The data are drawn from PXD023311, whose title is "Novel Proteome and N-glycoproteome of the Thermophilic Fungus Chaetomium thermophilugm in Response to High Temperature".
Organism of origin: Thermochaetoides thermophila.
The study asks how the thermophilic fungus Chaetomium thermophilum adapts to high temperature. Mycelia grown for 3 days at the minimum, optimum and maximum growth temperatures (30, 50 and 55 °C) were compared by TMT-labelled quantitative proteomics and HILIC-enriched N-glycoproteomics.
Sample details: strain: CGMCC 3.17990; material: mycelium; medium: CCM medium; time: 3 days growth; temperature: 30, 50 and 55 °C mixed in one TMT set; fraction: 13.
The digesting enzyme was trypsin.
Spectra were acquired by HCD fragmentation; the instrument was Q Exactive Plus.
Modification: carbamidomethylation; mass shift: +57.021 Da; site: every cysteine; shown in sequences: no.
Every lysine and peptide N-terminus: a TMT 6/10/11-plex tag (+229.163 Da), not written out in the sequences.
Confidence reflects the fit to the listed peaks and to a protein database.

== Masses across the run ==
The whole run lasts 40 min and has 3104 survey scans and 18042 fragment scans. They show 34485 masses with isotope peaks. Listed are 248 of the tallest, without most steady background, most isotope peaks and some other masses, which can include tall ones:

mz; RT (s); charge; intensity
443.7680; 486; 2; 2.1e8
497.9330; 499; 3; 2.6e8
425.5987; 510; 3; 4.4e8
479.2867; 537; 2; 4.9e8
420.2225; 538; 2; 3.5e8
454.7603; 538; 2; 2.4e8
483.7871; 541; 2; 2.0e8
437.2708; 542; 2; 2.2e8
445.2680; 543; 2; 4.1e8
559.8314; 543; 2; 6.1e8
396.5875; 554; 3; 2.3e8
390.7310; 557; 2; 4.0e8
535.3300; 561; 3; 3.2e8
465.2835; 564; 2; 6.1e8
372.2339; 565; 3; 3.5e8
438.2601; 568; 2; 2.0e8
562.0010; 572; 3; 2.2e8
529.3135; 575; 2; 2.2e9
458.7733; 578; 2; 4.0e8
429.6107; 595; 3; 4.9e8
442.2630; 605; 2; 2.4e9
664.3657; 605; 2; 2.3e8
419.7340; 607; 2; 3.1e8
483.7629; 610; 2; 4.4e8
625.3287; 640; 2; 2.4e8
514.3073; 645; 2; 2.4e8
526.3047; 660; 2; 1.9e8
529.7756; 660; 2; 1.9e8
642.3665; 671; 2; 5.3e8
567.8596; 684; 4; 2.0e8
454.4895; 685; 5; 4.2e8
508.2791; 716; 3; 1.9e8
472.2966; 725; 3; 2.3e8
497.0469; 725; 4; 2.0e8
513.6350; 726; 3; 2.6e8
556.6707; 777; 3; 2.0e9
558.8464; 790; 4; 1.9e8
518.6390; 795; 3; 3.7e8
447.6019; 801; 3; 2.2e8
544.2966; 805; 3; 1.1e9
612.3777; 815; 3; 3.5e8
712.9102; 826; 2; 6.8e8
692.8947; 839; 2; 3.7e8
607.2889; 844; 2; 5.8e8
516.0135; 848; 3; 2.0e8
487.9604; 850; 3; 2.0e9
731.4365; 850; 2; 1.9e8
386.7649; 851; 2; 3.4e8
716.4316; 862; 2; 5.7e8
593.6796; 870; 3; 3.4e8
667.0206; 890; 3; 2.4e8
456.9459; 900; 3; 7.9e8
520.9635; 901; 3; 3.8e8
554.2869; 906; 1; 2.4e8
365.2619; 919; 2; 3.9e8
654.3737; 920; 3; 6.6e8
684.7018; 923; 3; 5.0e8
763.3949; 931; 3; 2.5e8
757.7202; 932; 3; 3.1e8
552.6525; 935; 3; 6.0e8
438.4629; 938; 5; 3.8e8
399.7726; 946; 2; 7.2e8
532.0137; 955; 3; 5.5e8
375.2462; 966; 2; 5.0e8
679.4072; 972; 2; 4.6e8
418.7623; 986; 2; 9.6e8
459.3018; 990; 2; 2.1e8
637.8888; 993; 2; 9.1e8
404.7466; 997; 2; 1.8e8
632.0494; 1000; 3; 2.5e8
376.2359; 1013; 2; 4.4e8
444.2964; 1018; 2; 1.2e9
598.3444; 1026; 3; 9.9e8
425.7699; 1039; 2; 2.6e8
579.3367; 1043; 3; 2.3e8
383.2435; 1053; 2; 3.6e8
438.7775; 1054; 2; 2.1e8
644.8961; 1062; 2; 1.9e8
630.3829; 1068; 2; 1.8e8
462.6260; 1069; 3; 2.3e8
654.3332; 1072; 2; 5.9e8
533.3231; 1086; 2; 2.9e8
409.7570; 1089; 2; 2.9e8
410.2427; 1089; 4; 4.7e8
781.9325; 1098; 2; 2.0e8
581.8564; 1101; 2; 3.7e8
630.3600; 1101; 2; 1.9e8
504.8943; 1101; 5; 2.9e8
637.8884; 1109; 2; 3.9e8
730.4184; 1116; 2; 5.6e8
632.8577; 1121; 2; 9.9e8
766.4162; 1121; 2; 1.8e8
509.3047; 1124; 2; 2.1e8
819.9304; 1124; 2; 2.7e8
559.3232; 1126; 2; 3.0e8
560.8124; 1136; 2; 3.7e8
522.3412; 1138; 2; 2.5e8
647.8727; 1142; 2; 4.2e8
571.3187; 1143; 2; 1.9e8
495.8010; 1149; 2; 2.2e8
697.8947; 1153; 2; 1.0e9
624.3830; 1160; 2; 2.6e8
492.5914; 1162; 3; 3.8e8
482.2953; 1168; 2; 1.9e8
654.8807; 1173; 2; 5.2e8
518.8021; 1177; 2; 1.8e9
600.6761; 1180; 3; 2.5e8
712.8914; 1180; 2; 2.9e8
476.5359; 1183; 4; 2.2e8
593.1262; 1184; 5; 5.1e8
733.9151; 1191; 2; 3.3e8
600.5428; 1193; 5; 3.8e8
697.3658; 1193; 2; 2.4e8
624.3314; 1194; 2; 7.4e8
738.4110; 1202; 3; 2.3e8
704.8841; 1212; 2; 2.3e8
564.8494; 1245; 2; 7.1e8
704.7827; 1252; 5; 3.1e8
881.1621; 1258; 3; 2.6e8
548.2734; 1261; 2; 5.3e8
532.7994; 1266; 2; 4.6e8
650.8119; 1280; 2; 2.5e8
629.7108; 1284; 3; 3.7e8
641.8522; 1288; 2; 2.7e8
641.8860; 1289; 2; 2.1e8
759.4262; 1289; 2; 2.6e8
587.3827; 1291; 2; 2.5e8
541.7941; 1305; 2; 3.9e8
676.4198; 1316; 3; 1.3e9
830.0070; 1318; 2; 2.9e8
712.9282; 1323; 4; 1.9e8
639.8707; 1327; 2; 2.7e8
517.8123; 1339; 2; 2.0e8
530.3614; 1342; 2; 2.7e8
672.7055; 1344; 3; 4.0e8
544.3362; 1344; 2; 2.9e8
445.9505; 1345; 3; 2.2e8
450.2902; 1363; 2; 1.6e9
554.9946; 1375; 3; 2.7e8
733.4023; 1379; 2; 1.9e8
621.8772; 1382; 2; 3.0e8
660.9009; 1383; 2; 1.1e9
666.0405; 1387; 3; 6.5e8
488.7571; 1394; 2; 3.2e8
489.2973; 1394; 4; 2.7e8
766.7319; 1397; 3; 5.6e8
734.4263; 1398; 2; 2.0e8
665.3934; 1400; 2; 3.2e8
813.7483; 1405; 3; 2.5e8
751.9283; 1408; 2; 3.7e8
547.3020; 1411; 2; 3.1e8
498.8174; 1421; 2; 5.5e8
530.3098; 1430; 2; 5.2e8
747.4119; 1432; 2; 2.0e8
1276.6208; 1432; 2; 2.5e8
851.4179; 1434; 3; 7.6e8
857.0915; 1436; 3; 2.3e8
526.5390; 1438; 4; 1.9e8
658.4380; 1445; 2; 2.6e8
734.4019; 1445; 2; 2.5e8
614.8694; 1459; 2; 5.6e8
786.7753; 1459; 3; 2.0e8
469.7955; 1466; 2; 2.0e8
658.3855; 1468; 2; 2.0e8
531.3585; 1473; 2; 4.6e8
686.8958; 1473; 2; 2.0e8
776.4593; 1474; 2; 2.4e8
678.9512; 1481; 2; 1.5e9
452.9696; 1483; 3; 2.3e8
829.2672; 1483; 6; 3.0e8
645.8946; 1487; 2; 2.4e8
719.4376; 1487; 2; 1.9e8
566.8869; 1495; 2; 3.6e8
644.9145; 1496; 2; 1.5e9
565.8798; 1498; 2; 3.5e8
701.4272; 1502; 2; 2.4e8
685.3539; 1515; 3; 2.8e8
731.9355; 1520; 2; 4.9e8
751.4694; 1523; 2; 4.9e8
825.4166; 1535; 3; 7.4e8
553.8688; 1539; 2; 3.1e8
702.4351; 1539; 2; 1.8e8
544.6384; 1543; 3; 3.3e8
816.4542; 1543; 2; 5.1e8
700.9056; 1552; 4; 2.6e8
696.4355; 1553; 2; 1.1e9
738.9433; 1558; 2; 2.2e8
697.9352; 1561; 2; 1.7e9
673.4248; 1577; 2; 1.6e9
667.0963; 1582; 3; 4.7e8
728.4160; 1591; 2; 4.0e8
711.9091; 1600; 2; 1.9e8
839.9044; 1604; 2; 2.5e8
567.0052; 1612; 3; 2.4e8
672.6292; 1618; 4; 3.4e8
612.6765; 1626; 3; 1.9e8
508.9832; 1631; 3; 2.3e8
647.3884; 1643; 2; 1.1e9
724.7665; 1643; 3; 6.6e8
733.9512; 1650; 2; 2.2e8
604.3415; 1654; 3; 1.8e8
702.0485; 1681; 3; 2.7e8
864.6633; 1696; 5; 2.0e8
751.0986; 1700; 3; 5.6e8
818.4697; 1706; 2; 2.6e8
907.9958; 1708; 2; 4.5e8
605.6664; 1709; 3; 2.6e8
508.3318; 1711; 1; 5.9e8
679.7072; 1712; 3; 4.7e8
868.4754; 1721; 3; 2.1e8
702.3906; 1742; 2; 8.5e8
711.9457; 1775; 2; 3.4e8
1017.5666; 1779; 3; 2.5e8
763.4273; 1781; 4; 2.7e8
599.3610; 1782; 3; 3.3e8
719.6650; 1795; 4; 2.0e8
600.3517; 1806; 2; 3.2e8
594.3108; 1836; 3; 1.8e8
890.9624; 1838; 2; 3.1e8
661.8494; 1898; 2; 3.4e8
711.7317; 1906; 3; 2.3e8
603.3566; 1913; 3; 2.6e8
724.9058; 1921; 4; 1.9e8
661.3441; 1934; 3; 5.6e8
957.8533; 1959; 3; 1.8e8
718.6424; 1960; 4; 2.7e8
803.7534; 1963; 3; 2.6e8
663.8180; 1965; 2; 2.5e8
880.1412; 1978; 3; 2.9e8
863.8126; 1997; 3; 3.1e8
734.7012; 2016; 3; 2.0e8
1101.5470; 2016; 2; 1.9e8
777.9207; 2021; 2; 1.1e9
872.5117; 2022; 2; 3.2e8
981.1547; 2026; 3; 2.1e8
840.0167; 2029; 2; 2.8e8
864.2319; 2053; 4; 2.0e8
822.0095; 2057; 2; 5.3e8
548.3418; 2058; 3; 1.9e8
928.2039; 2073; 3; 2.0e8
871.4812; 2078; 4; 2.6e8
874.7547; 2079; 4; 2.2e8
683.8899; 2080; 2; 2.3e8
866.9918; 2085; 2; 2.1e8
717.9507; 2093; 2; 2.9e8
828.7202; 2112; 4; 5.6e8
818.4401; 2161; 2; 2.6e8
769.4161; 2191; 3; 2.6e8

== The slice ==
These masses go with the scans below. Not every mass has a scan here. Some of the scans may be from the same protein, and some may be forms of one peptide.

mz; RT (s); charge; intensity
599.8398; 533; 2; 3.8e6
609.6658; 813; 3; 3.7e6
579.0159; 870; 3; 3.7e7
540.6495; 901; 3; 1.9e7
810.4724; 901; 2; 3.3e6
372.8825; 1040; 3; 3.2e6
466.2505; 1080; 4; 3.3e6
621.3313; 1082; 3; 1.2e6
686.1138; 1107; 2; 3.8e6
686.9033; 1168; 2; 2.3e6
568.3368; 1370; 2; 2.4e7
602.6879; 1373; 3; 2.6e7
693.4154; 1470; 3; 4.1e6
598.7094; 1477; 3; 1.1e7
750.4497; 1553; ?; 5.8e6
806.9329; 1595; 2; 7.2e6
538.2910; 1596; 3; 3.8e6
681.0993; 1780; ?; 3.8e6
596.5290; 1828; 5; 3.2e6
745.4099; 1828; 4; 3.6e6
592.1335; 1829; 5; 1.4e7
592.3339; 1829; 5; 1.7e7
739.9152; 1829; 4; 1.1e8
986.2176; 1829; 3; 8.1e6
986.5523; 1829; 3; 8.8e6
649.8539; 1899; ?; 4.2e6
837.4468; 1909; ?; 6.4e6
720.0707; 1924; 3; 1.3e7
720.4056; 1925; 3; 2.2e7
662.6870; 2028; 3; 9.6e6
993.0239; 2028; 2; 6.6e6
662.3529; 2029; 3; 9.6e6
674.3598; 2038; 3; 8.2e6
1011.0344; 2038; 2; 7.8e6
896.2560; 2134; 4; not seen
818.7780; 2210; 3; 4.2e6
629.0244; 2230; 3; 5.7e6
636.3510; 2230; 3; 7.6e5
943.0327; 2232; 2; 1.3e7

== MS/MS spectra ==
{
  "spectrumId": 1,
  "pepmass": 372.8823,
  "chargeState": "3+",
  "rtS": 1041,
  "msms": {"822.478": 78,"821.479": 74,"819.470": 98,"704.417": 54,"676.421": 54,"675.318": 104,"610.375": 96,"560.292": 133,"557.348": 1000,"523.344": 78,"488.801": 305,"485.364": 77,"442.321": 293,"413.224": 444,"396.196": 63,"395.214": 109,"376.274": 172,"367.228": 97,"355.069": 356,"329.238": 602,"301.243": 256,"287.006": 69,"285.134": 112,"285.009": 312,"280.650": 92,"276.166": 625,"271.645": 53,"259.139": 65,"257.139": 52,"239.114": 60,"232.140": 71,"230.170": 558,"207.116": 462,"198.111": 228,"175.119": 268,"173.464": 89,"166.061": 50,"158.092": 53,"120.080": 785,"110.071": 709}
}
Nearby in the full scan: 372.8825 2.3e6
What it could be:
- VLDFHTR, confident
Assignments: y1+ (175.119); y2+ (276.166); y3+ (413.224); y3++ (207.116); y4+ (560.292); y4++ (280.650); y5+ (675.318); b1+ (329.238); b2+ (442.321); b3+ (557.348); b4+ (704.417); y1-NH3+ (158.092); y2-NH3+ (259.139); y3-H2O+ (395.214); y3-NH3+ (396.196); y3-H2O++ (198.111); y4-H2O++ (271.645); a1+ (301.243); a4+ (676.421); int. HT (239.114); int. FH-CO (257.139); int. FH (285.134); imm(H) (110.071); imm(F) (120.080); cleaved tag (230.170)

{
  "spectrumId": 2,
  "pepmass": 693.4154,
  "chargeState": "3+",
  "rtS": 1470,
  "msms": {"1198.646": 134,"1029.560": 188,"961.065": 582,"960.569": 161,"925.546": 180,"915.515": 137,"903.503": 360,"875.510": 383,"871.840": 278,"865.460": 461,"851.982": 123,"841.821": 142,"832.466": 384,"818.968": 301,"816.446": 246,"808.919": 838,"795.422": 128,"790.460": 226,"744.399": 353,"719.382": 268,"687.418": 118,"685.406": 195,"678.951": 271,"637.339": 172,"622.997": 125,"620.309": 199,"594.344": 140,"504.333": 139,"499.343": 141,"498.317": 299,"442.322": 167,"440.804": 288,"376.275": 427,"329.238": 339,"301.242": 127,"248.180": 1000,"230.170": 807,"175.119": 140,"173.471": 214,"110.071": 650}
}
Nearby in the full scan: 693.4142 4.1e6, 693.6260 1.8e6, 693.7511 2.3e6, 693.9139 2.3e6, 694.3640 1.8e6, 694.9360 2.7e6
What it could be:
- VLGPITSADDFKK, probable
Assignments: y1+ (376.275); y3++ (440.804); y4++ (498.317); y10++ (790.460); y11++ (818.968); y12++ (875.510); b1+ (329.238); b2+ (442.322); b3+ (499.343); b10+ (1198.646); a1+ (301.242); parent-H2O+++ (687.418); cleaved tag (230.170)

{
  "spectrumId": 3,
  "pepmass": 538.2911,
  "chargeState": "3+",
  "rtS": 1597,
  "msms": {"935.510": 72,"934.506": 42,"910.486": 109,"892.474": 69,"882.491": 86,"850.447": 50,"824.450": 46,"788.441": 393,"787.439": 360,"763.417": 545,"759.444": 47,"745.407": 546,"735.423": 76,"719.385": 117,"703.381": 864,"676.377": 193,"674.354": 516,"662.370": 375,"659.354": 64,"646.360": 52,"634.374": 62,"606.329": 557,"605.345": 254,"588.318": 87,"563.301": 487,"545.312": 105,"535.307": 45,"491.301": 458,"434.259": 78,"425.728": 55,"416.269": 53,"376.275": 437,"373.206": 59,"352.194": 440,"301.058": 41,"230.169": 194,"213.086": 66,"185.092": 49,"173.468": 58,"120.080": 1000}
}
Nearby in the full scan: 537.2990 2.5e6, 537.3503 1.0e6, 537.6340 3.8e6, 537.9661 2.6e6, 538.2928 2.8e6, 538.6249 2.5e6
What it could be:
- GFQ(+0.98)VTFPDDK, confident
Assignments: y1+ (376.275); y2+ (491.301); y3+ (606.329); y4+ (703.381); y4++ (352.194); y5+ (850.447); y5++ (425.728); b2+ (434.259); b3+ (563.301); b4+ (662.370); b5+ (763.417); b6+ (910.486); y3-H2O+ (588.318); b5-H2O+ (745.407); b6-H2O+ (892.474); a3+ (535.307); a4+ (634.374); a5+ (735.423); a6+ (882.491); int. PD-CO (185.092); int. PD (213.086); imm(F) (120.080); cleaved tag (230.169)

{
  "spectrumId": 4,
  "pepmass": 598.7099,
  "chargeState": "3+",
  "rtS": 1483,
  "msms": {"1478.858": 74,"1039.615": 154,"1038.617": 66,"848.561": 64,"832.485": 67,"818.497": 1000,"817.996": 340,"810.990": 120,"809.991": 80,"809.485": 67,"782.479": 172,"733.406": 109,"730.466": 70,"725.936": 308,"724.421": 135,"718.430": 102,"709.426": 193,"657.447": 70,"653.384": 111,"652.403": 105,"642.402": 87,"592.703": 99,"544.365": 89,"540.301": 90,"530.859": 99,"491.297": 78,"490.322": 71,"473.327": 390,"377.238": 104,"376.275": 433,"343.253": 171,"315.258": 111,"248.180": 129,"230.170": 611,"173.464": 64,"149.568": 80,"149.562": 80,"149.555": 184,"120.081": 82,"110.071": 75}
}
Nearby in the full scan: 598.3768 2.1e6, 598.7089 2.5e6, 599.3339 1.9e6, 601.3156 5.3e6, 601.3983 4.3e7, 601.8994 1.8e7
What it could be:
- IFNEVIKDK with an M+1 precursor, confident
Assignments: y1+ (376.275); y2+ (491.297); y3+ (848.561); y5++ (530.859); y7++ (652.403); y8++ (725.936); b1+ (343.253); b2+ (490.322); b4+ (733.406); b8++ (709.426); a1+ (315.258); parent-NH3+++ (592.703); imm(F) (120.081); cleaved tag (230.170)

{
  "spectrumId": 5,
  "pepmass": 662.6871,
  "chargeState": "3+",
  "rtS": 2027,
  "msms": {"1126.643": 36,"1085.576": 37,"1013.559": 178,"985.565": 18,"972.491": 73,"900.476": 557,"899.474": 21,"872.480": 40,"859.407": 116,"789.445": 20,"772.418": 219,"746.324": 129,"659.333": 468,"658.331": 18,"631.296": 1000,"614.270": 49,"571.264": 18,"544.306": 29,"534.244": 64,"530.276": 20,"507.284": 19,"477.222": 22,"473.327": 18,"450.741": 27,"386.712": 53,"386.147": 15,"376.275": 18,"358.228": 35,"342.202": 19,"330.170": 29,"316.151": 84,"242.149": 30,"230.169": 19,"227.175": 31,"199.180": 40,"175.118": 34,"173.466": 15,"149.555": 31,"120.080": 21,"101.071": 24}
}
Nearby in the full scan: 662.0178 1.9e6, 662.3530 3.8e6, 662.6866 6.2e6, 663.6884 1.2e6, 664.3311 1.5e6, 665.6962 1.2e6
What it could be:
- QWDIQILLDPGACAR with an M+1 precursor, confident
Assignments: y1+ (175.118); y4+ (477.222); y5+ (534.244); y6+ (631.296); y6++ (316.151); y7+ (746.324); y8+ (859.407); y9+ (972.491); y10+ (1085.576); b1+ (358.228); b2+ (544.306); b3+ (659.333); b4+ (772.418); b5+ (900.476); b6+ (1013.559); b7+ (1126.643); y6-NH3+ (614.270); a5+ (872.480); a6+ (985.565); int. IL-CO (199.180); int. IL (227.175); int. IQ (242.149); int. LLD (342.202); int. PGAC (386.147); imm(Q) (101.071); cleaved tag (230.169)

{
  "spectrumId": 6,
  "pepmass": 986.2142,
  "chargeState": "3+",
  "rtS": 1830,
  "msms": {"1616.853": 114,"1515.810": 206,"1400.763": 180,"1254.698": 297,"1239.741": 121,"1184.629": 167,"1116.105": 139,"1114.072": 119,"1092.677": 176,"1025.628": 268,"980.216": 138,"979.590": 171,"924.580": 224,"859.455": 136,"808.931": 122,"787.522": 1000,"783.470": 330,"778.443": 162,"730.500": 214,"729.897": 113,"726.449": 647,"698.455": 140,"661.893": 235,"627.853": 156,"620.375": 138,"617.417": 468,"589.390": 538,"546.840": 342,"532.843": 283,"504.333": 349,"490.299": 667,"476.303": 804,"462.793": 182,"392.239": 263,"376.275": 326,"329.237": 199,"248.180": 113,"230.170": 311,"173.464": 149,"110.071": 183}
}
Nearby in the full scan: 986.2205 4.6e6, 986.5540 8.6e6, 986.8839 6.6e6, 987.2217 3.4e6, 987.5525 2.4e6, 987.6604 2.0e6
What it could be:
- VFLHGPVIFTTGGFGGDTHGLLQK, confident
Assignments: y1+ (376.275); y2+ (504.333); y3+ (617.417); y4+ (730.500); y5+ (787.522); y6+ (924.580); y6++ (462.793); y7+ (1025.628); y10+ (1254.698); y10++ (627.853); y12++ (729.897); y13+ (1515.810); y14+ (1616.853); y14++ (808.931); y15++ (859.455); y20++ (1116.105); y21++ (1184.629); b1+ (329.237); b2+ (476.303); b3+ (589.390); b4+ (726.449); b5+ (783.470); b5++ (392.239); b7+ (979.590); b7++ (490.299); b8+ (1092.677); b8++ (546.840); b9+ (1239.741); b9++ (620.375); b13++ (778.443); b20++ (1114.072); b10-H2O++ (661.893); a4+ (698.455); parent-H2O+++ (980.216); imm(H) (110.071); cleaved tag (230.170)

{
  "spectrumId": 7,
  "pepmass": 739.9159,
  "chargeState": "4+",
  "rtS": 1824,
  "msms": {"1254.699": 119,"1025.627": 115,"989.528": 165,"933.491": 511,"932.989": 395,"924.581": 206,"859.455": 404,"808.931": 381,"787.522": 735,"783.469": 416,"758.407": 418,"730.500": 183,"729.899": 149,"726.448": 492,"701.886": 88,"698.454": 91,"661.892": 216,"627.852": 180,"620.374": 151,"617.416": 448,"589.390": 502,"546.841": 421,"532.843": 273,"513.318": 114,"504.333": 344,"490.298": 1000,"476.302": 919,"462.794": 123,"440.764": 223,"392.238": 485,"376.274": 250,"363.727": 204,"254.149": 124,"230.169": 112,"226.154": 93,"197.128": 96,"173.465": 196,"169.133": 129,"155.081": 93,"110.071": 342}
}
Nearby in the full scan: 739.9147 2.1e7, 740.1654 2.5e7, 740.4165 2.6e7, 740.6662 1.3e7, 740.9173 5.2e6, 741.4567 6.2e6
Same neutral mass as scan 6, at another charge and at about the same time. The peaks in common include that scan's y6+, y6++, y7+, y10+, y10++, y12++, y14++ and y15++.
What it could be:
- VFLHGPVIFTTGGFGGDTHGLLQK, confident
Assignments: y1+ (376.274); y2+ (504.333); y3+ (617.416); y4+ (730.500); y5+ (787.522); y6+ (924.581); y6++ (462.794); y7+ (1025.627); y7++ (513.318); y10+ (1254.699); y10++ (627.852); y12++ (729.899); y13++ (758.407); y14++ (808.931); y15++ (859.455); y16++ (932.989); y17++ (989.528); b2+ (476.302); b3+ (589.390); b4+ (726.448); b4++ (363.727); b5+ (783.469); b5++ (392.238); b6++ (440.764); b7++ (490.298); b8++ (546.841); b9++ (620.374); b10-H2O++ (661.892); a4+ (698.454); int. GP (155.081); int. PV-CO (169.133); int. PV (197.128); int. GPV (254.149); imm(H) (110.071); cleaved tag (230.169); y16++ 13C (933.491)

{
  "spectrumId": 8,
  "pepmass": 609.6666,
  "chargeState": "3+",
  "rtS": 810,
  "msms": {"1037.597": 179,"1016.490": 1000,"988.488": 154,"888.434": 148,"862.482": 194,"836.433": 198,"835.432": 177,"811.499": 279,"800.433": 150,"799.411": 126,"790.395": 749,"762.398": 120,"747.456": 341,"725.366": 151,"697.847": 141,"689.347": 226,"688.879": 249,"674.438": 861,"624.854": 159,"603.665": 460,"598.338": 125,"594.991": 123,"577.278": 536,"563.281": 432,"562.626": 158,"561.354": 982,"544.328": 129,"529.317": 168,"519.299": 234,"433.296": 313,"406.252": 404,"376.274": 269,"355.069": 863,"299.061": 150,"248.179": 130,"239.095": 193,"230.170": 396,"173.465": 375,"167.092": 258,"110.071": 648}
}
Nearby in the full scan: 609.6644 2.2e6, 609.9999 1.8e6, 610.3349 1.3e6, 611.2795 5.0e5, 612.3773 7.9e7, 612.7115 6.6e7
What it could be: not identified

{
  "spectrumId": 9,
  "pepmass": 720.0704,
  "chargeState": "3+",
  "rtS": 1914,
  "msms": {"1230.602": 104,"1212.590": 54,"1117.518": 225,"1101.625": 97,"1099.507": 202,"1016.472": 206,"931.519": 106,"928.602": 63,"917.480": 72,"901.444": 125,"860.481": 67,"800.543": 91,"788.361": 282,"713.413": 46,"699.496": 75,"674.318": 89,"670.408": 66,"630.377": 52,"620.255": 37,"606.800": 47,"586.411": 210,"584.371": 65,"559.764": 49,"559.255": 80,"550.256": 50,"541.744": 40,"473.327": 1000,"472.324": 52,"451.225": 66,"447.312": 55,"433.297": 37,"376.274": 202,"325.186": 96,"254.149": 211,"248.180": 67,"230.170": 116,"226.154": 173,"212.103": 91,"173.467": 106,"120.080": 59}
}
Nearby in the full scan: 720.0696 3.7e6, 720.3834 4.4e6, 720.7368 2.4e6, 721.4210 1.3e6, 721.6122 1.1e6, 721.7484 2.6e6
What it could be:
- DVDDNLDTIQTLLPK, confident
Assignments: y1+ (376.274); y2+ (473.327); y3+ (586.411); y4+ (699.496); y5+ (800.543); y6+ (928.602); b4+ (674.318); b5+ (788.361); b6+ (901.444); b7+ (1016.472); b8+ (1117.518); b9+ (1230.602); b8-H2O+ (1099.507); b9-H2O+ (1212.590); cleaved tag (230.170)

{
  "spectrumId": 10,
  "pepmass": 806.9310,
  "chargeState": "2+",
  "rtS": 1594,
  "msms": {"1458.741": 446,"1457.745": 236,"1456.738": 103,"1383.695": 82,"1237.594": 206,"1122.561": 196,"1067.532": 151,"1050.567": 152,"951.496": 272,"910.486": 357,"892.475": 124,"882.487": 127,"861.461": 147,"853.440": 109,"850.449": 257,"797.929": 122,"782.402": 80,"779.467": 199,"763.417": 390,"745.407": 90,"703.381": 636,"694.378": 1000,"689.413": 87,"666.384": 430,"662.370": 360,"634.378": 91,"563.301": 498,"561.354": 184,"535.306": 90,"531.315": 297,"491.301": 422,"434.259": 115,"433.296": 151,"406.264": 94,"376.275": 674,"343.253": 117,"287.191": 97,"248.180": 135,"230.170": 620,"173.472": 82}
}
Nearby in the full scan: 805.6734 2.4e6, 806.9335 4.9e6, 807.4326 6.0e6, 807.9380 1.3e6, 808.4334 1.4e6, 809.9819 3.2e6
The same neutral mass as scan 3, at another charge and at about the same time. The peaks in common include that scan's b3+, b4+, b5+, b6+, y1+, y2+, y4+ and y5+.
What it could be:
- GFQ(+0.98)VTFPDDK, confident
Assignments: y1+ (376.275); y2+ (491.301); y4+ (703.381); y5+ (850.449); y6+ (951.496); y7+ (1050.567); b1+ (287.191); b2+ (434.259); b3+ (563.301); b4+ (662.370); b5+ (763.417); b6+ (910.486); b8+ (1122.561); b9+ (1237.594); b5-H2O+ (745.407); b6-H2O+ (892.475); a2+ (406.264); a3+ (535.306); a4+ (634.378); a6+ (882.487); parent-H2O++ (797.929); cleaved tag (230.170)

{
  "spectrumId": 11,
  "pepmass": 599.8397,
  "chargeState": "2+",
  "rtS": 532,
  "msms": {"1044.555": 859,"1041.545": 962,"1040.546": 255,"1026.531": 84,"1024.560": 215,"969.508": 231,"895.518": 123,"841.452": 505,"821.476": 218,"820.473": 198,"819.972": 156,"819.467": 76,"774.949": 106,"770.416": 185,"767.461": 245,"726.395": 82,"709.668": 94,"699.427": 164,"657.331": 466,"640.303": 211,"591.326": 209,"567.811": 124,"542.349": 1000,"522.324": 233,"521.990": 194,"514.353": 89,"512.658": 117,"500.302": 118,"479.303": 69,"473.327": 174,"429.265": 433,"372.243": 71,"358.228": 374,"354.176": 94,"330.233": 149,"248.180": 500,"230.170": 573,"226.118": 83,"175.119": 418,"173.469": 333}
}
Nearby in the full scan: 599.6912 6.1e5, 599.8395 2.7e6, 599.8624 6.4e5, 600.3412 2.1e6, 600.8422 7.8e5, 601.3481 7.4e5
What it could be:
- QALPQQER, confident
Assignments: y1+ (175.119); y5+ (657.331); y6+ (770.416); y7+ (841.452); b1+ (358.228); b2+ (429.265); b3+ (542.349); b5+ (767.461); b6+ (895.518); b7+ (1024.560); y5-NH3+ (640.303); a1+ (330.233); a3+ (514.353); parent-NH3++ (591.326); int. PQ (226.118); int. PQQ (354.176); cleaved tag (230.170)

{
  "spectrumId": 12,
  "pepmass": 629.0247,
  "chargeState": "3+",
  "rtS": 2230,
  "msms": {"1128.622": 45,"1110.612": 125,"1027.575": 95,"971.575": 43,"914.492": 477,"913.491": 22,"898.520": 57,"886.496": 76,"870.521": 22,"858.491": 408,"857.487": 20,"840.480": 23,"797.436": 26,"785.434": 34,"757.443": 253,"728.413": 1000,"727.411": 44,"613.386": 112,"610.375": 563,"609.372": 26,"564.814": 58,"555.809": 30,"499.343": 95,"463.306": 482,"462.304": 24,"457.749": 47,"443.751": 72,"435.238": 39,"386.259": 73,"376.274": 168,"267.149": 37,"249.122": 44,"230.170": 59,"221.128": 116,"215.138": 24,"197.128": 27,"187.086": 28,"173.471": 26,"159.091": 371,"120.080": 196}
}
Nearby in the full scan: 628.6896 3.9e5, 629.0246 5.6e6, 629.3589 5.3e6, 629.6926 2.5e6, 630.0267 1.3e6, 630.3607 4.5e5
What it could be:
- GVLNDWITFFSK, confident
Assignments: y1+ (376.274); y2+ (463.306); y3+ (610.375); y4+ (757.443); y5+ (858.491); y6+ (971.575); b2+ (386.259); b3+ (499.343); b4+ (613.386); b5+ (728.413); b6+ (914.492); b7+ (1027.575); b8+ (1128.622); y5-H2O+ (840.480); b8-H2O+ (1110.612); a6+ (886.496); int. IT-H2O (197.128); int. IT (215.138); int. TF-CO (221.128); int. TF (249.122); imm(F) (120.080); imm(W) (159.091); cleaved tag (230.170)

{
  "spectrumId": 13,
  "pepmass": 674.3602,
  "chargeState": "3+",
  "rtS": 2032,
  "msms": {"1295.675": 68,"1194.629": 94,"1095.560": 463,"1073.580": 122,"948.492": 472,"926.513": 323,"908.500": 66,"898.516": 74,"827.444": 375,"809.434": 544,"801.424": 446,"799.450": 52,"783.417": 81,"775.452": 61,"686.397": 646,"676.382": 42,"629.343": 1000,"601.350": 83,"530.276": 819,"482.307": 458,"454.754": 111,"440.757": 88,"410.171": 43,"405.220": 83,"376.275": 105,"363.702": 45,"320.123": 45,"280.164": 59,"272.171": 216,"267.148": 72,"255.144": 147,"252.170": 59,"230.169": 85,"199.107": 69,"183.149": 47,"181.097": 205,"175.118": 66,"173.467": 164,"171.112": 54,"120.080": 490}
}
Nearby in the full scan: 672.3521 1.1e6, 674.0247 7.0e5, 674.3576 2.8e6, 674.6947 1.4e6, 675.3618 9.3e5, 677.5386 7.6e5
What it could be:
- AGGDVPTVFFDGFPIPR, confident
Assignments: y1+ (175.118); y2+ (272.171); y4+ (482.307); y6+ (686.397); y7+ (801.424); y8+ (948.492); y9+ (1095.560); y10+ (1194.629); y11+ (1295.675); b4+ (530.276); b5+ (629.343); b7+ (827.444); b8+ (926.513); b9+ (1073.580); y2-NH3+ (255.144); y7-H2O+ (783.417); b7-H2O+ (809.434); b8-H2O+ (908.500); a5+ (601.350); a7+ (799.450); a8+ (898.516); int. PT-CO (171.112); int. PT-H2O (181.097); int. PT (199.107); int. FDG (320.123); int. FFD (410.171); imm(F) (120.080); cleaved tag (230.169)

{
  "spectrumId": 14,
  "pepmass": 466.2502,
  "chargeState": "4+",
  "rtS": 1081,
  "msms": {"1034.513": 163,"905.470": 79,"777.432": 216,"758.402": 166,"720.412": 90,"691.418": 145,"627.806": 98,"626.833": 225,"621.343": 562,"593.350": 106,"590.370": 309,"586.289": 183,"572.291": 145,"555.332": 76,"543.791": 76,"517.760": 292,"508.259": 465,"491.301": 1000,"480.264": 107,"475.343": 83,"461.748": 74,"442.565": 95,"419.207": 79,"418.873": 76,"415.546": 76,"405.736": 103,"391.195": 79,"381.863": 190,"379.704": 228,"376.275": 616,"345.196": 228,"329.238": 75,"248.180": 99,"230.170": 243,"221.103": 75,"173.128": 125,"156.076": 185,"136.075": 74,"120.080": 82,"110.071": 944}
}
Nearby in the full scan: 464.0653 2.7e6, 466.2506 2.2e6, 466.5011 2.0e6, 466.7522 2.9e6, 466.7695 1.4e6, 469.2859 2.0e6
What it could be:
- DYLHFEHTVDK, confident
Assignments: y1+ (376.275); y2+ (491.301); y3+ (590.370); y4+ (691.418); b1+ (345.196); b2+ (508.259); b3+ (621.343); b4+ (758.402); b4++ (379.704); b5+ (905.470); b6+ (1034.513); b6++ (517.760); b7++ (586.289); b7+++ (391.195); y5-H2O++ (405.736); y7-H2O++ (543.791); b8-H2O++ (627.806); a2+ (480.264); a3+ (593.350); parent-H2O++++ (461.748); imm(H) (110.071); imm(F) (120.080); imm(Y) (136.075); cleaved tag (230.170)

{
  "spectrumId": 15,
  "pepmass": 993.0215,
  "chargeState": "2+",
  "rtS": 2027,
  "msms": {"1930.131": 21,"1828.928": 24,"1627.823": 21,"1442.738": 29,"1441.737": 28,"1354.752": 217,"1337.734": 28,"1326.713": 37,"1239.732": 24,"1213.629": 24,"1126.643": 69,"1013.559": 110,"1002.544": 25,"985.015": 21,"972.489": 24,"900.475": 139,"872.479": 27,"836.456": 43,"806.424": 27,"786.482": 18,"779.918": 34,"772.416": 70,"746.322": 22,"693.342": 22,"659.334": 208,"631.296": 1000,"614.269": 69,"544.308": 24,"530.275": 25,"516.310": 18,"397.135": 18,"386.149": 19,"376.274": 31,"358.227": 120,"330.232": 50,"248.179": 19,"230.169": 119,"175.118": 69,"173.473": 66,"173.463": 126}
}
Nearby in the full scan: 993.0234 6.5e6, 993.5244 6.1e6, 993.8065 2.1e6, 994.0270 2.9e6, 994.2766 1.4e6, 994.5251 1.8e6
What it could be:
- QWDIQILLDPGACAR, confident
Assignments: y1+ (175.118); y6+ (631.296); y7+ (746.322); y9+ (972.489); y11+ (1213.629); y12+ (1326.713); y13+ (1441.737); y14+ (1627.823); b1+ (358.227); b2+ (544.308); b3+ (659.334); b4+ (772.416); b5+ (900.475); b6+ (1013.559); b7+ (1126.643); b8+ (1239.732); b9+ (1354.752); y6-NH3+ (614.269); b9-NH3+ (1337.734); a1+ (330.232); a2+ (516.310); a5+ (872.479); int. PGAC (386.149); cleaved tag (230.169); y13+ 13C (1442.738)

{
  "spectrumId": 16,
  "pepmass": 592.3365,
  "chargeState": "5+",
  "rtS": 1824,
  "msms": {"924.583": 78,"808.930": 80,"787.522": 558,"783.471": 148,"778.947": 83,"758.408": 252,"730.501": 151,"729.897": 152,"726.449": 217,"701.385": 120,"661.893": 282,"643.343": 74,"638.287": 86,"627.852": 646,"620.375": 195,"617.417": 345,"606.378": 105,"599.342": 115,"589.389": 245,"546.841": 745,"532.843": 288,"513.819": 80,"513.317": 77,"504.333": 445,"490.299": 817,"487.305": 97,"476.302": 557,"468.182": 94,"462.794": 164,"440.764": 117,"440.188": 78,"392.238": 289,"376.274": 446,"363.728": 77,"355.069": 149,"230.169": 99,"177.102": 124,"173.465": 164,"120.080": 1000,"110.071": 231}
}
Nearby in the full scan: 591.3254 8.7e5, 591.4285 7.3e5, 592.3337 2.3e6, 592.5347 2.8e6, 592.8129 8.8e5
What it could be:
- VFLHGPVIFTTGGFGGDTHGLLQK with an M+1 precursor, confident
Assignments: y1+ (376.274); y2+ (504.333); y3+ (617.417); y4+ (730.501); y5+ (787.522); y6+ (924.583); y6++ (462.794); y7++ (513.317); y9++ (599.342); y10++ (627.852); y11++ (701.385); y12++ (729.897); y13++ (758.408); y14++ (808.930); b2+ (476.302); b3+ (589.389); b4+ (726.449); b4++ (363.728); b5+ (783.471); b5++ (392.238); b6++ (440.764); b7++ (490.299); b8++ (546.841); b9++ (620.375); y2-NH3+ (487.305); b10-H2O++ (661.893); imm(H) (110.071); imm(F) (120.080); cleaved tag (230.169); y7++ 13C (513.819)

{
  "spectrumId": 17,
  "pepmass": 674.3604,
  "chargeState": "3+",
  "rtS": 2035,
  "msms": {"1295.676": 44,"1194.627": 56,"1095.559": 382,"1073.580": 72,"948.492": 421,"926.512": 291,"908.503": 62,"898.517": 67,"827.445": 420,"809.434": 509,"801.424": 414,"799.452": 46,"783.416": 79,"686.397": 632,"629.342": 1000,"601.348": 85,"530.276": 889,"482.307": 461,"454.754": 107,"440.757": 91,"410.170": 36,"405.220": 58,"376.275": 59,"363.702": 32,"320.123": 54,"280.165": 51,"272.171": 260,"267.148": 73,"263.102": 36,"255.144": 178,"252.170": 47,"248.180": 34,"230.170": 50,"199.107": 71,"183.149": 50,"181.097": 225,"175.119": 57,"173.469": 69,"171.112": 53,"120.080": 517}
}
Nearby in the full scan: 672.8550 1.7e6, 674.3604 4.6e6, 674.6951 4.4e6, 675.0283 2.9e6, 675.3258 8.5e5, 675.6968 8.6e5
The same precursor as scan 13 and at about the same time. Shared peaks include that scan's y2+, y4+, y6+, y7+, y8+, y9+, y10+ and y11+.
What it could be:
- AGGDVPTVFFDGFPIPR, confident
Assignments: y1+ (175.119); y2+ (272.171); y4+ (482.307); y6+ (686.397); y7+ (801.424); y8+ (948.492); y9+ (1095.559); y10+ (1194.627); y11+ (1295.676); b4+ (530.276); b5+ (629.342); b7+ (827.445); b8+ (926.512); b9+ (1073.580); y2-NH3+ (255.144); y7-H2O+ (783.416); b7-H2O+ (809.434); b8-H2O+ (908.503); a5+ (601.348); a7+ (799.452); a8+ (898.517); int. PT-CO (171.112); int. PT-H2O (181.097); int. PT (199.107); int. FD (263.102); int. FDG (320.123); int. FFD (410.170); imm(F) (120.080); cleaved tag (230.170)

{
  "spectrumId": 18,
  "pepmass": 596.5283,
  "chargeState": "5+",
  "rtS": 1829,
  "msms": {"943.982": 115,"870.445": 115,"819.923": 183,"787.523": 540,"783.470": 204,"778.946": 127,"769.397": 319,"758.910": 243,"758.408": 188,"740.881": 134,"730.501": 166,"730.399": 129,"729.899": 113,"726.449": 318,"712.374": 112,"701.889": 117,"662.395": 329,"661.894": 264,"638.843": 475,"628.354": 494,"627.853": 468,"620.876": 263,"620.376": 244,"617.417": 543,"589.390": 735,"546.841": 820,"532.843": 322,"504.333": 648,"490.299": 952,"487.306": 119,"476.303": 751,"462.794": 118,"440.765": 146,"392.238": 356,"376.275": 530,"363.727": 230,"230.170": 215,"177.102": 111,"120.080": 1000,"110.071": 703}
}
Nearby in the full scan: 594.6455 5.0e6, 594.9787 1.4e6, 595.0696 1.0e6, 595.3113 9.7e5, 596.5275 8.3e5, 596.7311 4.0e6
Against scan 7, this peptide measures about 21.97 Da heavier. Recurring here: scan 7's b8++, b9++, y1+, y2+, y3+, y4+, y5+ and y6++. Moved by the same mass, divided by the ion's charge: scan 7's y10++ to 638.843, y12++ to 740.881, y13++ to 769.397, y14++ to 819.923, y15++ to 870.445.
What it could be:
- VFLHGPVIFTTGGFGGDTHGLLQK plus a sodium ion in place of a proton (+21.982 Da), site not determined, probable
Assignments: y1+ (376.275); y2+ (504.333); y3+ (617.417); y4+ (730.501); y5+ (787.523); y6++ (462.794); y10++ (638.843); y11++ (712.374); y12++ (740.881); y13++ (769.397); y14++ (819.923); y15++ (870.445); y16++ (943.982); b2+ (476.303); b3+ (589.390); b4+ (726.449); b4++ (363.727); b5+ (783.470); b5++ (392.238); b6++ (440.765); b7++ (490.299); b8++ (546.841); b9++ (620.376); y2-NH3+ (487.306); b10-H2O++ (661.894); imm(H) (110.071); imm(F) (120.080); cleaved tag (230.170); b9++ 13C (620.876); b10-H2O++ 13C (662.395)

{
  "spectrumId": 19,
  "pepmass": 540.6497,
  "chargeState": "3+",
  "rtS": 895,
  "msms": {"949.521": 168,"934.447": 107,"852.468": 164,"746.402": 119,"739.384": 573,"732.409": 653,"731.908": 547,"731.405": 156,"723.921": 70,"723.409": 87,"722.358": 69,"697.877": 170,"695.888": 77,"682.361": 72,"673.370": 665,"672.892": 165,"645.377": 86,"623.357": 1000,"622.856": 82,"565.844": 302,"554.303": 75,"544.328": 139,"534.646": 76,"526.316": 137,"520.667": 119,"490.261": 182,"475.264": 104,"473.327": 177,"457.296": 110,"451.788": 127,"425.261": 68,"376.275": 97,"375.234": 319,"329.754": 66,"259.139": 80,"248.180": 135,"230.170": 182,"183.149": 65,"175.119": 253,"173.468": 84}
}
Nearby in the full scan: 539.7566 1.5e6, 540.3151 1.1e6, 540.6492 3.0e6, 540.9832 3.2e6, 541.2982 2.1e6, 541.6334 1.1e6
What it could be:
- KVSELDDVTR, confident
Assignments: y1+ (175.119); y3+ (375.234); y4+ (490.261); y8+ (934.447); b4++ (451.788); b6++ (565.844); b7++ (623.357); b8++ (672.892); b9++ (723.409); y2-NH3+ (259.139); parent-H2O+++ (534.646); cleaved tag (230.170)

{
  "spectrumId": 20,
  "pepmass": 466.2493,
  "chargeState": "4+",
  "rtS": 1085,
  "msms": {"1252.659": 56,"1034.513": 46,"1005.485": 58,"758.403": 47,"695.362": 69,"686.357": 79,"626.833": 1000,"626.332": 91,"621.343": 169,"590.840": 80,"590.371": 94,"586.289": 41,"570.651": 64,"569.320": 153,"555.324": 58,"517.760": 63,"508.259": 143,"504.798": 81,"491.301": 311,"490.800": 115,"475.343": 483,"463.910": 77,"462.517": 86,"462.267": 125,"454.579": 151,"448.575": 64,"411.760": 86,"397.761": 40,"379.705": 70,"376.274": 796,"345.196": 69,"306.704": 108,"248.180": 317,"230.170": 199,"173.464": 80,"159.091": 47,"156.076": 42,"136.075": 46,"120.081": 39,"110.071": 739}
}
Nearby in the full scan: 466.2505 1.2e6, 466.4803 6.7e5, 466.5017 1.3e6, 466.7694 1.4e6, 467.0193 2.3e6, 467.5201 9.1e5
The same precursor as scan 14 and at about the same time. Recurring here: scan 14's b4+, b4++, b6+, b6++, b7++, y1+, y2+ and y3+.
What it could be:
- DYLHFEHTVDK, confident
Assignments: y1+ (376.274); y2+ (491.301); y3+ (590.371); b1+ (345.196); b2+ (508.259); b3+ (621.343); b4+ (758.403); b4++ (379.705); b6+ (1034.513); b6++ (517.760); b7++ (586.289); imm(H) (110.071); imm(F) (120.081); imm(Y) (136.075); cleaved tag (230.170)

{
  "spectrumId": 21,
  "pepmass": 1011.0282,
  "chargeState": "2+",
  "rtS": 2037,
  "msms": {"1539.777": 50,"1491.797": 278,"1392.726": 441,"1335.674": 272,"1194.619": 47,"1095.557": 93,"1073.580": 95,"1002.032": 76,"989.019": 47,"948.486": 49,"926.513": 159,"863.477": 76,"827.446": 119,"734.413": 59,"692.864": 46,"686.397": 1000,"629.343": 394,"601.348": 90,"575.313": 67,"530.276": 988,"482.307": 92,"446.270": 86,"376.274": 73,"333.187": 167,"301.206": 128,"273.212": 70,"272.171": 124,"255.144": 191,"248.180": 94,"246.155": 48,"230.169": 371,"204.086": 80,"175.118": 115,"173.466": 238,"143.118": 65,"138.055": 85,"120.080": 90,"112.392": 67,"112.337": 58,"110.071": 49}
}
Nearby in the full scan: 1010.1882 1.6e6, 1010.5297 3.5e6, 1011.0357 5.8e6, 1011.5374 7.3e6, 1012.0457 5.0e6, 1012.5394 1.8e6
Same neutral mass as scan 13, at another charge and at about the same time. Shared peaks include scan 13's b9+, y1+, y2+, y4+, y6+, y8+, y9+ and y10+.
What it could be:
- AGGDVPTVFFDGFPIPR, probable
Assignments: y1+ (175.118); y2+ (272.171); y4+ (482.307); y6+ (686.397); y8+ (948.486); y9+ (1095.557); y10+ (1194.619); y13+ (1491.797); b1+ (301.206); b4+ (530.276); b5+ (629.343); b7+ (827.446); b8+ (926.513); b9+ (1073.580); b11+ (1335.674); b13+ (1539.777); y2-NH3+ (255.144); a1+ (273.212); a5+ (601.348); parent-H2O++ (1002.032); imm(F) (120.080); cleaved tag (230.169)

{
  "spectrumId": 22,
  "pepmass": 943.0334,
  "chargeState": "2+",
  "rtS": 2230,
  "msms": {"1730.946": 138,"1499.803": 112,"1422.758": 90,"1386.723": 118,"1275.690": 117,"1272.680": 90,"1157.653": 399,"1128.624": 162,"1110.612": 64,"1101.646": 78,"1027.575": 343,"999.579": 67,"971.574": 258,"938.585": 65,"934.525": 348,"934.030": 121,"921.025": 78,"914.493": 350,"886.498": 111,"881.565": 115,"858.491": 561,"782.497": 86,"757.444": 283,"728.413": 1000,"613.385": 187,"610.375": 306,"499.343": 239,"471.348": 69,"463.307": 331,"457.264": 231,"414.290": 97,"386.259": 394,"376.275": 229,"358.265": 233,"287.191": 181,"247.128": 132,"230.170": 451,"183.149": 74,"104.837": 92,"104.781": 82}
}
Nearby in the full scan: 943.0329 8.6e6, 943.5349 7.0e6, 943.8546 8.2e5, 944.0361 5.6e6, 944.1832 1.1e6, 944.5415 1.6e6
Same neutral mass as scan 12, in a different charge state and at about the same time. The peaks in common include scan 12's b7+, b8+, y1+, y2+, y3+, y4+, y5+ and y6+.
What it could be:
- GVLNDWITFFSK, confident
Assignments: y1+ (376.275); y2+ (463.307); y3+ (610.375); y4+ (757.444); y5+ (858.491); y6+ (971.574); y7+ (1157.653); y8+ (1272.680); y9+ (1386.723); y10+ (1499.803); b1+ (287.191); b2+ (386.259); b3+ (499.343); b4+ (613.385); b5+ (728.413); b6+ (914.493); b7+ (1027.575); b8+ (1128.624); b9+ (1275.690); b10+ (1422.758); b8-H2O+ (1110.612); a2+ (358.265); a3+ (471.348); a6+ (886.498); a7+ (999.579); parent-H2O++ (934.030); parent-NH3++ (934.525); cleaved tag (230.170)

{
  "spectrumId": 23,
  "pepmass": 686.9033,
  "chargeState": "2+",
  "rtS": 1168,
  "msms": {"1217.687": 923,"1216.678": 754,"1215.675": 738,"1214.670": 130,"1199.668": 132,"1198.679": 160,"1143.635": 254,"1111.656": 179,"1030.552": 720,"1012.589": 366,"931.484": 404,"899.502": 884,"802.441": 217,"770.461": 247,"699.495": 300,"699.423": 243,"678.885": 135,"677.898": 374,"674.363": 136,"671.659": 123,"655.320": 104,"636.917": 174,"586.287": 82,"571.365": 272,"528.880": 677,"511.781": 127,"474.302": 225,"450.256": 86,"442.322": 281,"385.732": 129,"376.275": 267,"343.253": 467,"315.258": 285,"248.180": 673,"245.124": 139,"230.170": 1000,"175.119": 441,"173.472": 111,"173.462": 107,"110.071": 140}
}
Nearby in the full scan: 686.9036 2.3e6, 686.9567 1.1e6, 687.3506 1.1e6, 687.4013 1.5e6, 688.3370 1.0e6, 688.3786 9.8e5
What it could be:
- LVEQAEIVSR, confident
Assignments: y1+ (175.119); y4+ (474.302); y7+ (802.441); y8+ (931.484); y9+ (1030.552); b1+ (343.253); b2+ (442.322); b3+ (571.365); b4+ (699.423); b5+ (770.461); b6+ (899.502); b7+ (1012.589); b8+ (1111.656); b9+ (1198.679); y2-NH3+ (245.124); a1+ (315.258); parent-H2O++ (677.898); cleaved tag (230.170)

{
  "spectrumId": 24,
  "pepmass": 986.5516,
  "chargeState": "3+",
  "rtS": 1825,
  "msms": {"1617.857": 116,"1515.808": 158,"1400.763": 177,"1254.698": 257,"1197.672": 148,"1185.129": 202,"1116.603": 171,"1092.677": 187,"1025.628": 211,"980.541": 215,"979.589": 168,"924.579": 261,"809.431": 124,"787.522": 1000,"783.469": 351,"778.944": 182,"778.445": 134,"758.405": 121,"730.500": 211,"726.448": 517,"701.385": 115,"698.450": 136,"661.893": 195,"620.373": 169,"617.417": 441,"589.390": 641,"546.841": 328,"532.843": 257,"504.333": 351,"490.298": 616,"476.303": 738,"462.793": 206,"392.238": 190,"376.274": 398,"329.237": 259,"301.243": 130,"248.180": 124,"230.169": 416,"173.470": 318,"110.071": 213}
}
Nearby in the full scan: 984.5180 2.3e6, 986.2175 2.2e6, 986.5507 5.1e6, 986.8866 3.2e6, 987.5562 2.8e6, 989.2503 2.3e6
What it could be:
- VFLHGPVIFTTGGFGGDTHGLLQK with an M+1 precursor, confident
Assignments: y1+ (376.274); y2+ (504.333); y3+ (617.417); y4+ (730.500); y5+ (787.522); y6+ (924.579); y6++ (462.793); y7+ (1025.628); y9+ (1197.672); y10+ (1254.698); y11++ (701.385); y13+ (1515.808); y13++ (758.405); b1+ (329.237); b2+ (476.303); b3+ (589.390); b4+ (726.448); b5+ (783.469); b5++ (392.238); b7+ (979.589); b7++ (490.298); b8+ (1092.677); b8++ (546.841); b9++ (620.373); b13++ (778.445); b10-H2O++ (661.893); a1+ (301.243); a4+ (698.450); parent-NH3+++ (980.541); imm(H) (110.071); cleaved tag (230.169); b13++ 13C (778.944)

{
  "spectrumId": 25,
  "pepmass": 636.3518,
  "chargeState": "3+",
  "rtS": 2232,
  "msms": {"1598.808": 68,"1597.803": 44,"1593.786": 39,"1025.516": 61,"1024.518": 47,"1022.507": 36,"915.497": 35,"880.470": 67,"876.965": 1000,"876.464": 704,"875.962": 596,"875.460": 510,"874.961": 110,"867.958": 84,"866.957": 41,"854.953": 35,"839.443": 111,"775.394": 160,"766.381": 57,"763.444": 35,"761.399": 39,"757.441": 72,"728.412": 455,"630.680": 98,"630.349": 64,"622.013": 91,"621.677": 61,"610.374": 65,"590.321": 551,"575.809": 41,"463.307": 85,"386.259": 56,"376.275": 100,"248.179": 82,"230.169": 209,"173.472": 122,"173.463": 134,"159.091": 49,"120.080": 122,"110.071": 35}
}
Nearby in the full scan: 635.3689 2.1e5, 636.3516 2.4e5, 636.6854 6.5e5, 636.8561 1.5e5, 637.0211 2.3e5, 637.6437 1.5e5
What it could be: unassigned

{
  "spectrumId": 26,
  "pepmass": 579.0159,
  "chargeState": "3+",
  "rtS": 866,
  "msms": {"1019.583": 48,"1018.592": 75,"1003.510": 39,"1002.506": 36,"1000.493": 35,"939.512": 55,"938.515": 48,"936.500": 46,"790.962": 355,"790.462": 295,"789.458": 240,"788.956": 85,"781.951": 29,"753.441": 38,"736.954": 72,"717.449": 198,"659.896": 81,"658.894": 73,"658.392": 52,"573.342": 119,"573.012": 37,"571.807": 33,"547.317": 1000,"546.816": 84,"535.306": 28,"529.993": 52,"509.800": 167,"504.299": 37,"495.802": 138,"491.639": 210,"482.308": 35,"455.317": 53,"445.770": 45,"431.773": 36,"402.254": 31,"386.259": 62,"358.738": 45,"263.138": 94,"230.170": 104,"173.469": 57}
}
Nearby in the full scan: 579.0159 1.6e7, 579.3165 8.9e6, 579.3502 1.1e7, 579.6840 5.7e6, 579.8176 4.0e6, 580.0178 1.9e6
What it could be:
- KESSQPKPF, confident
Assignments: y2+ (263.138); y4+ (717.449); b2++ (358.738); b3++ (402.254); b4++ (445.770); b5+ (1018.592); b5++ (509.800); b7++ (736.954); parent-H2O+++ (573.012); parent-NH3+++ (573.342); cleaved tag (230.170)

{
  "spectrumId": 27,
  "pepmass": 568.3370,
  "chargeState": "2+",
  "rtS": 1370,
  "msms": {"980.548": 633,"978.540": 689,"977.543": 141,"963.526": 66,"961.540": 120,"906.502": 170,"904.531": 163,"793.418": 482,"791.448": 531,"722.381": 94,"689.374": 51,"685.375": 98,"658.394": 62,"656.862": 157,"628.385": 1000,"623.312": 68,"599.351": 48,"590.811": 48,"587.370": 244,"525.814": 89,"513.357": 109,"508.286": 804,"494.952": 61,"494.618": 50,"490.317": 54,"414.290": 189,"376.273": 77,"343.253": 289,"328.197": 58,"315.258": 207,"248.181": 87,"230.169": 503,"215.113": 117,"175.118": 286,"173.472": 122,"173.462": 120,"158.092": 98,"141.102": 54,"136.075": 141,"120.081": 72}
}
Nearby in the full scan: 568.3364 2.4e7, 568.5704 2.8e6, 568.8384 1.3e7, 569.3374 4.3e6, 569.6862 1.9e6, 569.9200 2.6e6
What it could be:
- IAVDYLGR, confident
Assignments: y1+ (175.118); y4+ (508.286); y5+ (623.312); y6+ (722.381); y7+ (793.418); b1+ (343.253); b2+ (414.290); b3+ (513.357); b4+ (628.385); b5+ (791.448); b6+ (904.531); y1-NH3+ (158.092); y2-NH3+ (215.113); y3-NH3+ (328.197); a1+ (315.258); imm(Y) (136.075); cleaved tag (230.169)

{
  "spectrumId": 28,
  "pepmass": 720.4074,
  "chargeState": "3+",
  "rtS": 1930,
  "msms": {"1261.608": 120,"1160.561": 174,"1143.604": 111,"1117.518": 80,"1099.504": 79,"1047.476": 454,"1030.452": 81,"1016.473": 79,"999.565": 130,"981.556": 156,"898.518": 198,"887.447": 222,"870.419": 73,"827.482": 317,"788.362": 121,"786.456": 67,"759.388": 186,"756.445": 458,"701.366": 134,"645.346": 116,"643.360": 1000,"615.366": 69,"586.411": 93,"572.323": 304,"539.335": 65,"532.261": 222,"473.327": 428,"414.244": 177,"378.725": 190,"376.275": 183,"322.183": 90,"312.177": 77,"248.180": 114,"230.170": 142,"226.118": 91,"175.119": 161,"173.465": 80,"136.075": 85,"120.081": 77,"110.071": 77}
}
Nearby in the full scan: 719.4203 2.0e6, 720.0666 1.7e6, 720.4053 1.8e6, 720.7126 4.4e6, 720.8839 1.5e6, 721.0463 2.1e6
What it could be:
- DVDDNLDTIQTLLPK with an M+1 precursor, probable
Assignments: y1+ (376.275); y2+ (473.327); y3+ (586.411); b5+ (788.362); b7+ (1016.473); b8+ (1117.518); b8-H2O+ (1099.504); cleaved tag (230.170)

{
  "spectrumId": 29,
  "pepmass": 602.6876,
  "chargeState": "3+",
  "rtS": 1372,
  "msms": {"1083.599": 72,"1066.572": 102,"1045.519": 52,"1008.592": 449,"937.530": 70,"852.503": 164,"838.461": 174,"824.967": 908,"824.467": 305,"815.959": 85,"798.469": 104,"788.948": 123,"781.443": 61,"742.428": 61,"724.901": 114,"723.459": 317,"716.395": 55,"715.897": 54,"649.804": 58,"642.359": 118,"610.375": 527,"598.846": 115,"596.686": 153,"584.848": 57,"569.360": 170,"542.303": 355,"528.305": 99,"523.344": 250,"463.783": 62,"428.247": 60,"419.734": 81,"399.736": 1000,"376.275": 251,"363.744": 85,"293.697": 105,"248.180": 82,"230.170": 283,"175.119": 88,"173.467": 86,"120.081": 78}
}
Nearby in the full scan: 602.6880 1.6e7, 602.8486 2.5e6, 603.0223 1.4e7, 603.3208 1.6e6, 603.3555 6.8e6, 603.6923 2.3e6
What it could be:
- SLRPDGVELSFK, confident
Assignments: y1+ (376.275); y2+ (523.344); y3+ (610.375); y4+ (723.459); y5+ (852.503); y7+ (1008.592); b3++ (293.697); b5+ (798.469); b5++ (399.736); b6++ (428.247); b8+ (1083.599); b8++ (542.303); b9++ (598.846); b10++ (642.359); b11++ (715.897); b3-NH3+ (569.360); b5-NH3+ (781.443); b6-NH3+ (838.461); b6-NH3++ (419.734); b7-NH3+ (937.530); b8-NH3+ (1066.572); parent-H2O+++ (596.686); imm(F) (120.081); cleaved tag (230.170); b11++ 13C (716.395)

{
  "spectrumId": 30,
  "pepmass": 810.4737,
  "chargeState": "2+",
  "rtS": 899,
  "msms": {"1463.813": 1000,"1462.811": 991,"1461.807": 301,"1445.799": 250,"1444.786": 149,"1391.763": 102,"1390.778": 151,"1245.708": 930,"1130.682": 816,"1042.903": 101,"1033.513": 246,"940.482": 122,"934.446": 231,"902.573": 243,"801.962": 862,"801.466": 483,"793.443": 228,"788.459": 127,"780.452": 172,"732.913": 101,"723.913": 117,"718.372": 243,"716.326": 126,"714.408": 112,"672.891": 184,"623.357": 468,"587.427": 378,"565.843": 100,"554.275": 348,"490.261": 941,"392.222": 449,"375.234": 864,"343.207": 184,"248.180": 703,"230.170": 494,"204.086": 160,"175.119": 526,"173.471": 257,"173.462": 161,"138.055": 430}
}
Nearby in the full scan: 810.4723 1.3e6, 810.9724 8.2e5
Same neutral mass as scan 19, at another charge and at about the same time. Recurring here: that scan's b6++, b7++, b8++, y1+, y3+, y4+ and y8+.
What it could be:
- KVSELDDVTR, confident
Assignments: y1+ (175.119); y3+ (375.234); y4+ (490.261); y6+ (718.372); y8+ (934.446); y9+ (1033.513); b1+ (587.427); b4+ (902.573); b6+ (1130.682); b6++ (565.843); b7+ (1245.708); b7++ (623.357); b8++ (672.891); b9-H2O++ (714.408); parent-H2O++ (801.466); parent-NH3++ (801.962); cleaved tag (230.170)

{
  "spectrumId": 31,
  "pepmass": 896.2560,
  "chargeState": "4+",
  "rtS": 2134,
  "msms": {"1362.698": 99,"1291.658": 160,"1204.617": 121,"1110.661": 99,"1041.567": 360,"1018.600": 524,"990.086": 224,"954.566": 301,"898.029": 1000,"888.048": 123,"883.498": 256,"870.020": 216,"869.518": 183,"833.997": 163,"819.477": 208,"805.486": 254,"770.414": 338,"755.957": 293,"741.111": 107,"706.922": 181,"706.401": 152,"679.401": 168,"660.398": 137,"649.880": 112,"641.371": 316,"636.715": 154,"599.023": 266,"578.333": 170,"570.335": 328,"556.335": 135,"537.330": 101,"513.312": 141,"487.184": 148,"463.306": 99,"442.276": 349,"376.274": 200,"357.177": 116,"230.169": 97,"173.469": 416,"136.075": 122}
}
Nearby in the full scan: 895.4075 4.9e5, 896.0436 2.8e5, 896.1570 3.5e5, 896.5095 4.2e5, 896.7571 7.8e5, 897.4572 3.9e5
What it could be:
- MASEKPPVIVVGAGLAGLAASYSALEAGAPAVR, confident
Assignments: y4+ (442.276); y5+ (513.312); y6+ (570.335); y7+ (641.371); y8+ (770.414); y9+ (883.498); y11+ (1041.567); y13+ (1291.658); y14+ (1362.698); b8++ (649.880); b10++ (755.957); b11++ (805.486); b12++ (833.997); b13++ (869.518); b14++ (898.029); b15++ (954.566); b16++ (990.086); b17++ (1018.600); b19++ (1110.661); imm(Y) (136.075); cleaved tag (230.169); b13++ 13C (870.020)

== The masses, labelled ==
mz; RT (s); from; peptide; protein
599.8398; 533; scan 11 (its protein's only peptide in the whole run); QALPQQER; Putative sequence-specific DNA binding protein (G0S194) (rests on one peptide)
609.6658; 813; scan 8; no label; -
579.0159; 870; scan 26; KESSQPKPF; fumarate reductase (NADH) (G0SBV6)
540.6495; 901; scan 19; KVSELDDVTR; Fumarate reductase (G0SAV6)
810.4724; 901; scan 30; KVSELDDVTR; Fumarate reductase (G0SAV6)
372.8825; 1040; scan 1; VLDFHTR; fumarate reductase (NADH) (G0SBV6)
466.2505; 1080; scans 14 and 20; DYLHFEHTVDK; Serine/threonine-protein kinase TOR (G0S9M0)
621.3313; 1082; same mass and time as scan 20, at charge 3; DYLHFEHTVDK; Serine/threonine-protein kinase TOR (G0S9M0)
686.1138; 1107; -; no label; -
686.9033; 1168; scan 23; LVEQAEIVSR; Serine/threonine-protein kinase TOR (G0S9M0)
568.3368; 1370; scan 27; IAVDYLGR; Putative mRNA transport regulator (Mtr10) protein (G0S8J1)
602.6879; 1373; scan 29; SLRPDGVELSFK; UDP-glucose-glycoprotein glucosyltransferase-like protein (G0SB58)
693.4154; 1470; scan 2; VLGPITSADDFKK; UDP-glucose-glycoprotein glucosyltransferase-like protein (G0SB58)
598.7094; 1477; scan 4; IFNEVIKDK with an M+1 precursor; UDP-glucose-glycoprotein glucosyltransferase-like protein (G0SB58)
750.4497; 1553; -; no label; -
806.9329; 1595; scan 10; GFQ(+0.98)VTFPDDK; Inhibitor I9 domain-containing protein (G0S3P0)
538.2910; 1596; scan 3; GFQ(+0.98)VTFPDDK; Inhibitor I9 domain-containing protein (G0S3P0)
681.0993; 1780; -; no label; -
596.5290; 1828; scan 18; VFLHGPVIFTTGGFGGDTHGLLQK, carrying a sodium ion in place of a proton (+21.982 Da) at an undetermined site; Fumarate reductase (G0SAV6)
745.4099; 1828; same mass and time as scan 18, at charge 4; VFLHGPVIFTTGGFGGDTHGLLQK and a sodium ion in place of a proton (+21.982 Da), position not fixed by the fragments; Fumarate reductase (G0SAV6)
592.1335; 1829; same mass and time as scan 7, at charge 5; VFLHGPVIFTTGGFGGDTHGLLQK; Fumarate reductase (G0SAV6)
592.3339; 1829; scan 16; VFLHGPVIFTTGGFGGDTHGLLQK with an M+1 precursor; Fumarate reductase (G0SAV6)
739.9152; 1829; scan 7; VFLHGPVIFTTGGFGGDTHGLLQK; Fumarate reductase (G0SAV6)
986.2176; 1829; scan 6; VFLHGPVIFTTGGFGGDTHGLLQK; Fumarate reductase (G0SAV6)
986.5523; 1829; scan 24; VFLHGPVIFTTGGFGGDTHGLLQK with an M+1 precursor; Fumarate reductase (G0SAV6)
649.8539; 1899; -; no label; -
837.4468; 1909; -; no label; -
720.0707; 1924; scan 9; DVDDNLDTIQTLLPK; Putative mRNA transport regulator (Mtr10) protein (G0S8J1)
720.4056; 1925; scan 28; DVDDNLDTIQTLLPK with an M+1 precursor; Putative mRNA transport regulator (Mtr10) protein (G0S8J1)
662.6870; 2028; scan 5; QWDIQILLDPGACAR with an M+1 precursor; Fumarate reductase (G0SAV6)
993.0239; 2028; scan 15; QWDIQILLDPGACAR; Fumarate reductase (G0SAV6)
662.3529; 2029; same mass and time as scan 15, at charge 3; QWDIQILLDPGACAR; Fumarate reductase (G0SAV6)
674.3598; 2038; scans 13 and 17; AGGDVPTVFFDGFPIPR; UDP-glucose-glycoprotein glucosyltransferase-like protein (G0SB58)
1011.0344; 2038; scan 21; AGGDVPTVFFDGFPIPR; UDP-glucose-glycoprotein glucosyltransferase-like protein (G0SB58)
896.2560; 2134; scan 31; MASEKPPVIVVGAGLAGLAASYSALEAGAPAVR; Fumarate reductase (G0SAV6)
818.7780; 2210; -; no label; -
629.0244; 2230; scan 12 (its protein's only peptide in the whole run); GVLNDWITFFSK; Putative heme binding protein (G0SDK1) (rests on one peptide)
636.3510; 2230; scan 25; no label; -
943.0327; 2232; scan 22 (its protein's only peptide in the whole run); GVLNDWITFFSK; Putative heme binding protein (G0SDK1) (rests on one peptide)

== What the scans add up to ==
- Scans 1 and 26: 2 peptides of fumarate reductase (NADH) (CTHT_0054940, G0SBV6, Chaetomium thermophilum). These scans cover residues 322-328 and 528-536 of its 624 residues.
- Scans 2, 4, 13, 17, 21 and 29: 4 peptides of UDP-glucose-glycoprotein glucosyltransferase-like protein (CTHT_0048990, G0SB58, Chaetomium thermophilum). These scans cover residues 549-569, 593-609 and 810-822 of its 1509 residues.
- Scans 5, 6, 7, 15, 16, 18, 19, 24, 30 and 31: 4 peptides of Fumarate reductase (CTHT_0047930, G0SAV6, Chaetomium thermophilum). These scans cover residues 43-75, 251-274, 377-391 and 409-418 of its 541 residues.
- Scans 9, 27 and 28: 2 peptides of Putative mRNA transport regulator (Mtr10) protein (CTHT_0038270, G0S8J1, Chaetomium thermophilum). These scans cover residues 32-39 and 257-271 of its 954 residues.
- Scans 14, 20 and 23: 2 peptides of Serine/threonine-protein kinase TOR (CTHT_0046380, G0S9M0, Chaetomium thermophilum). These scans cover residues 1063-1073 and 1871-1880 of its 2440 residues.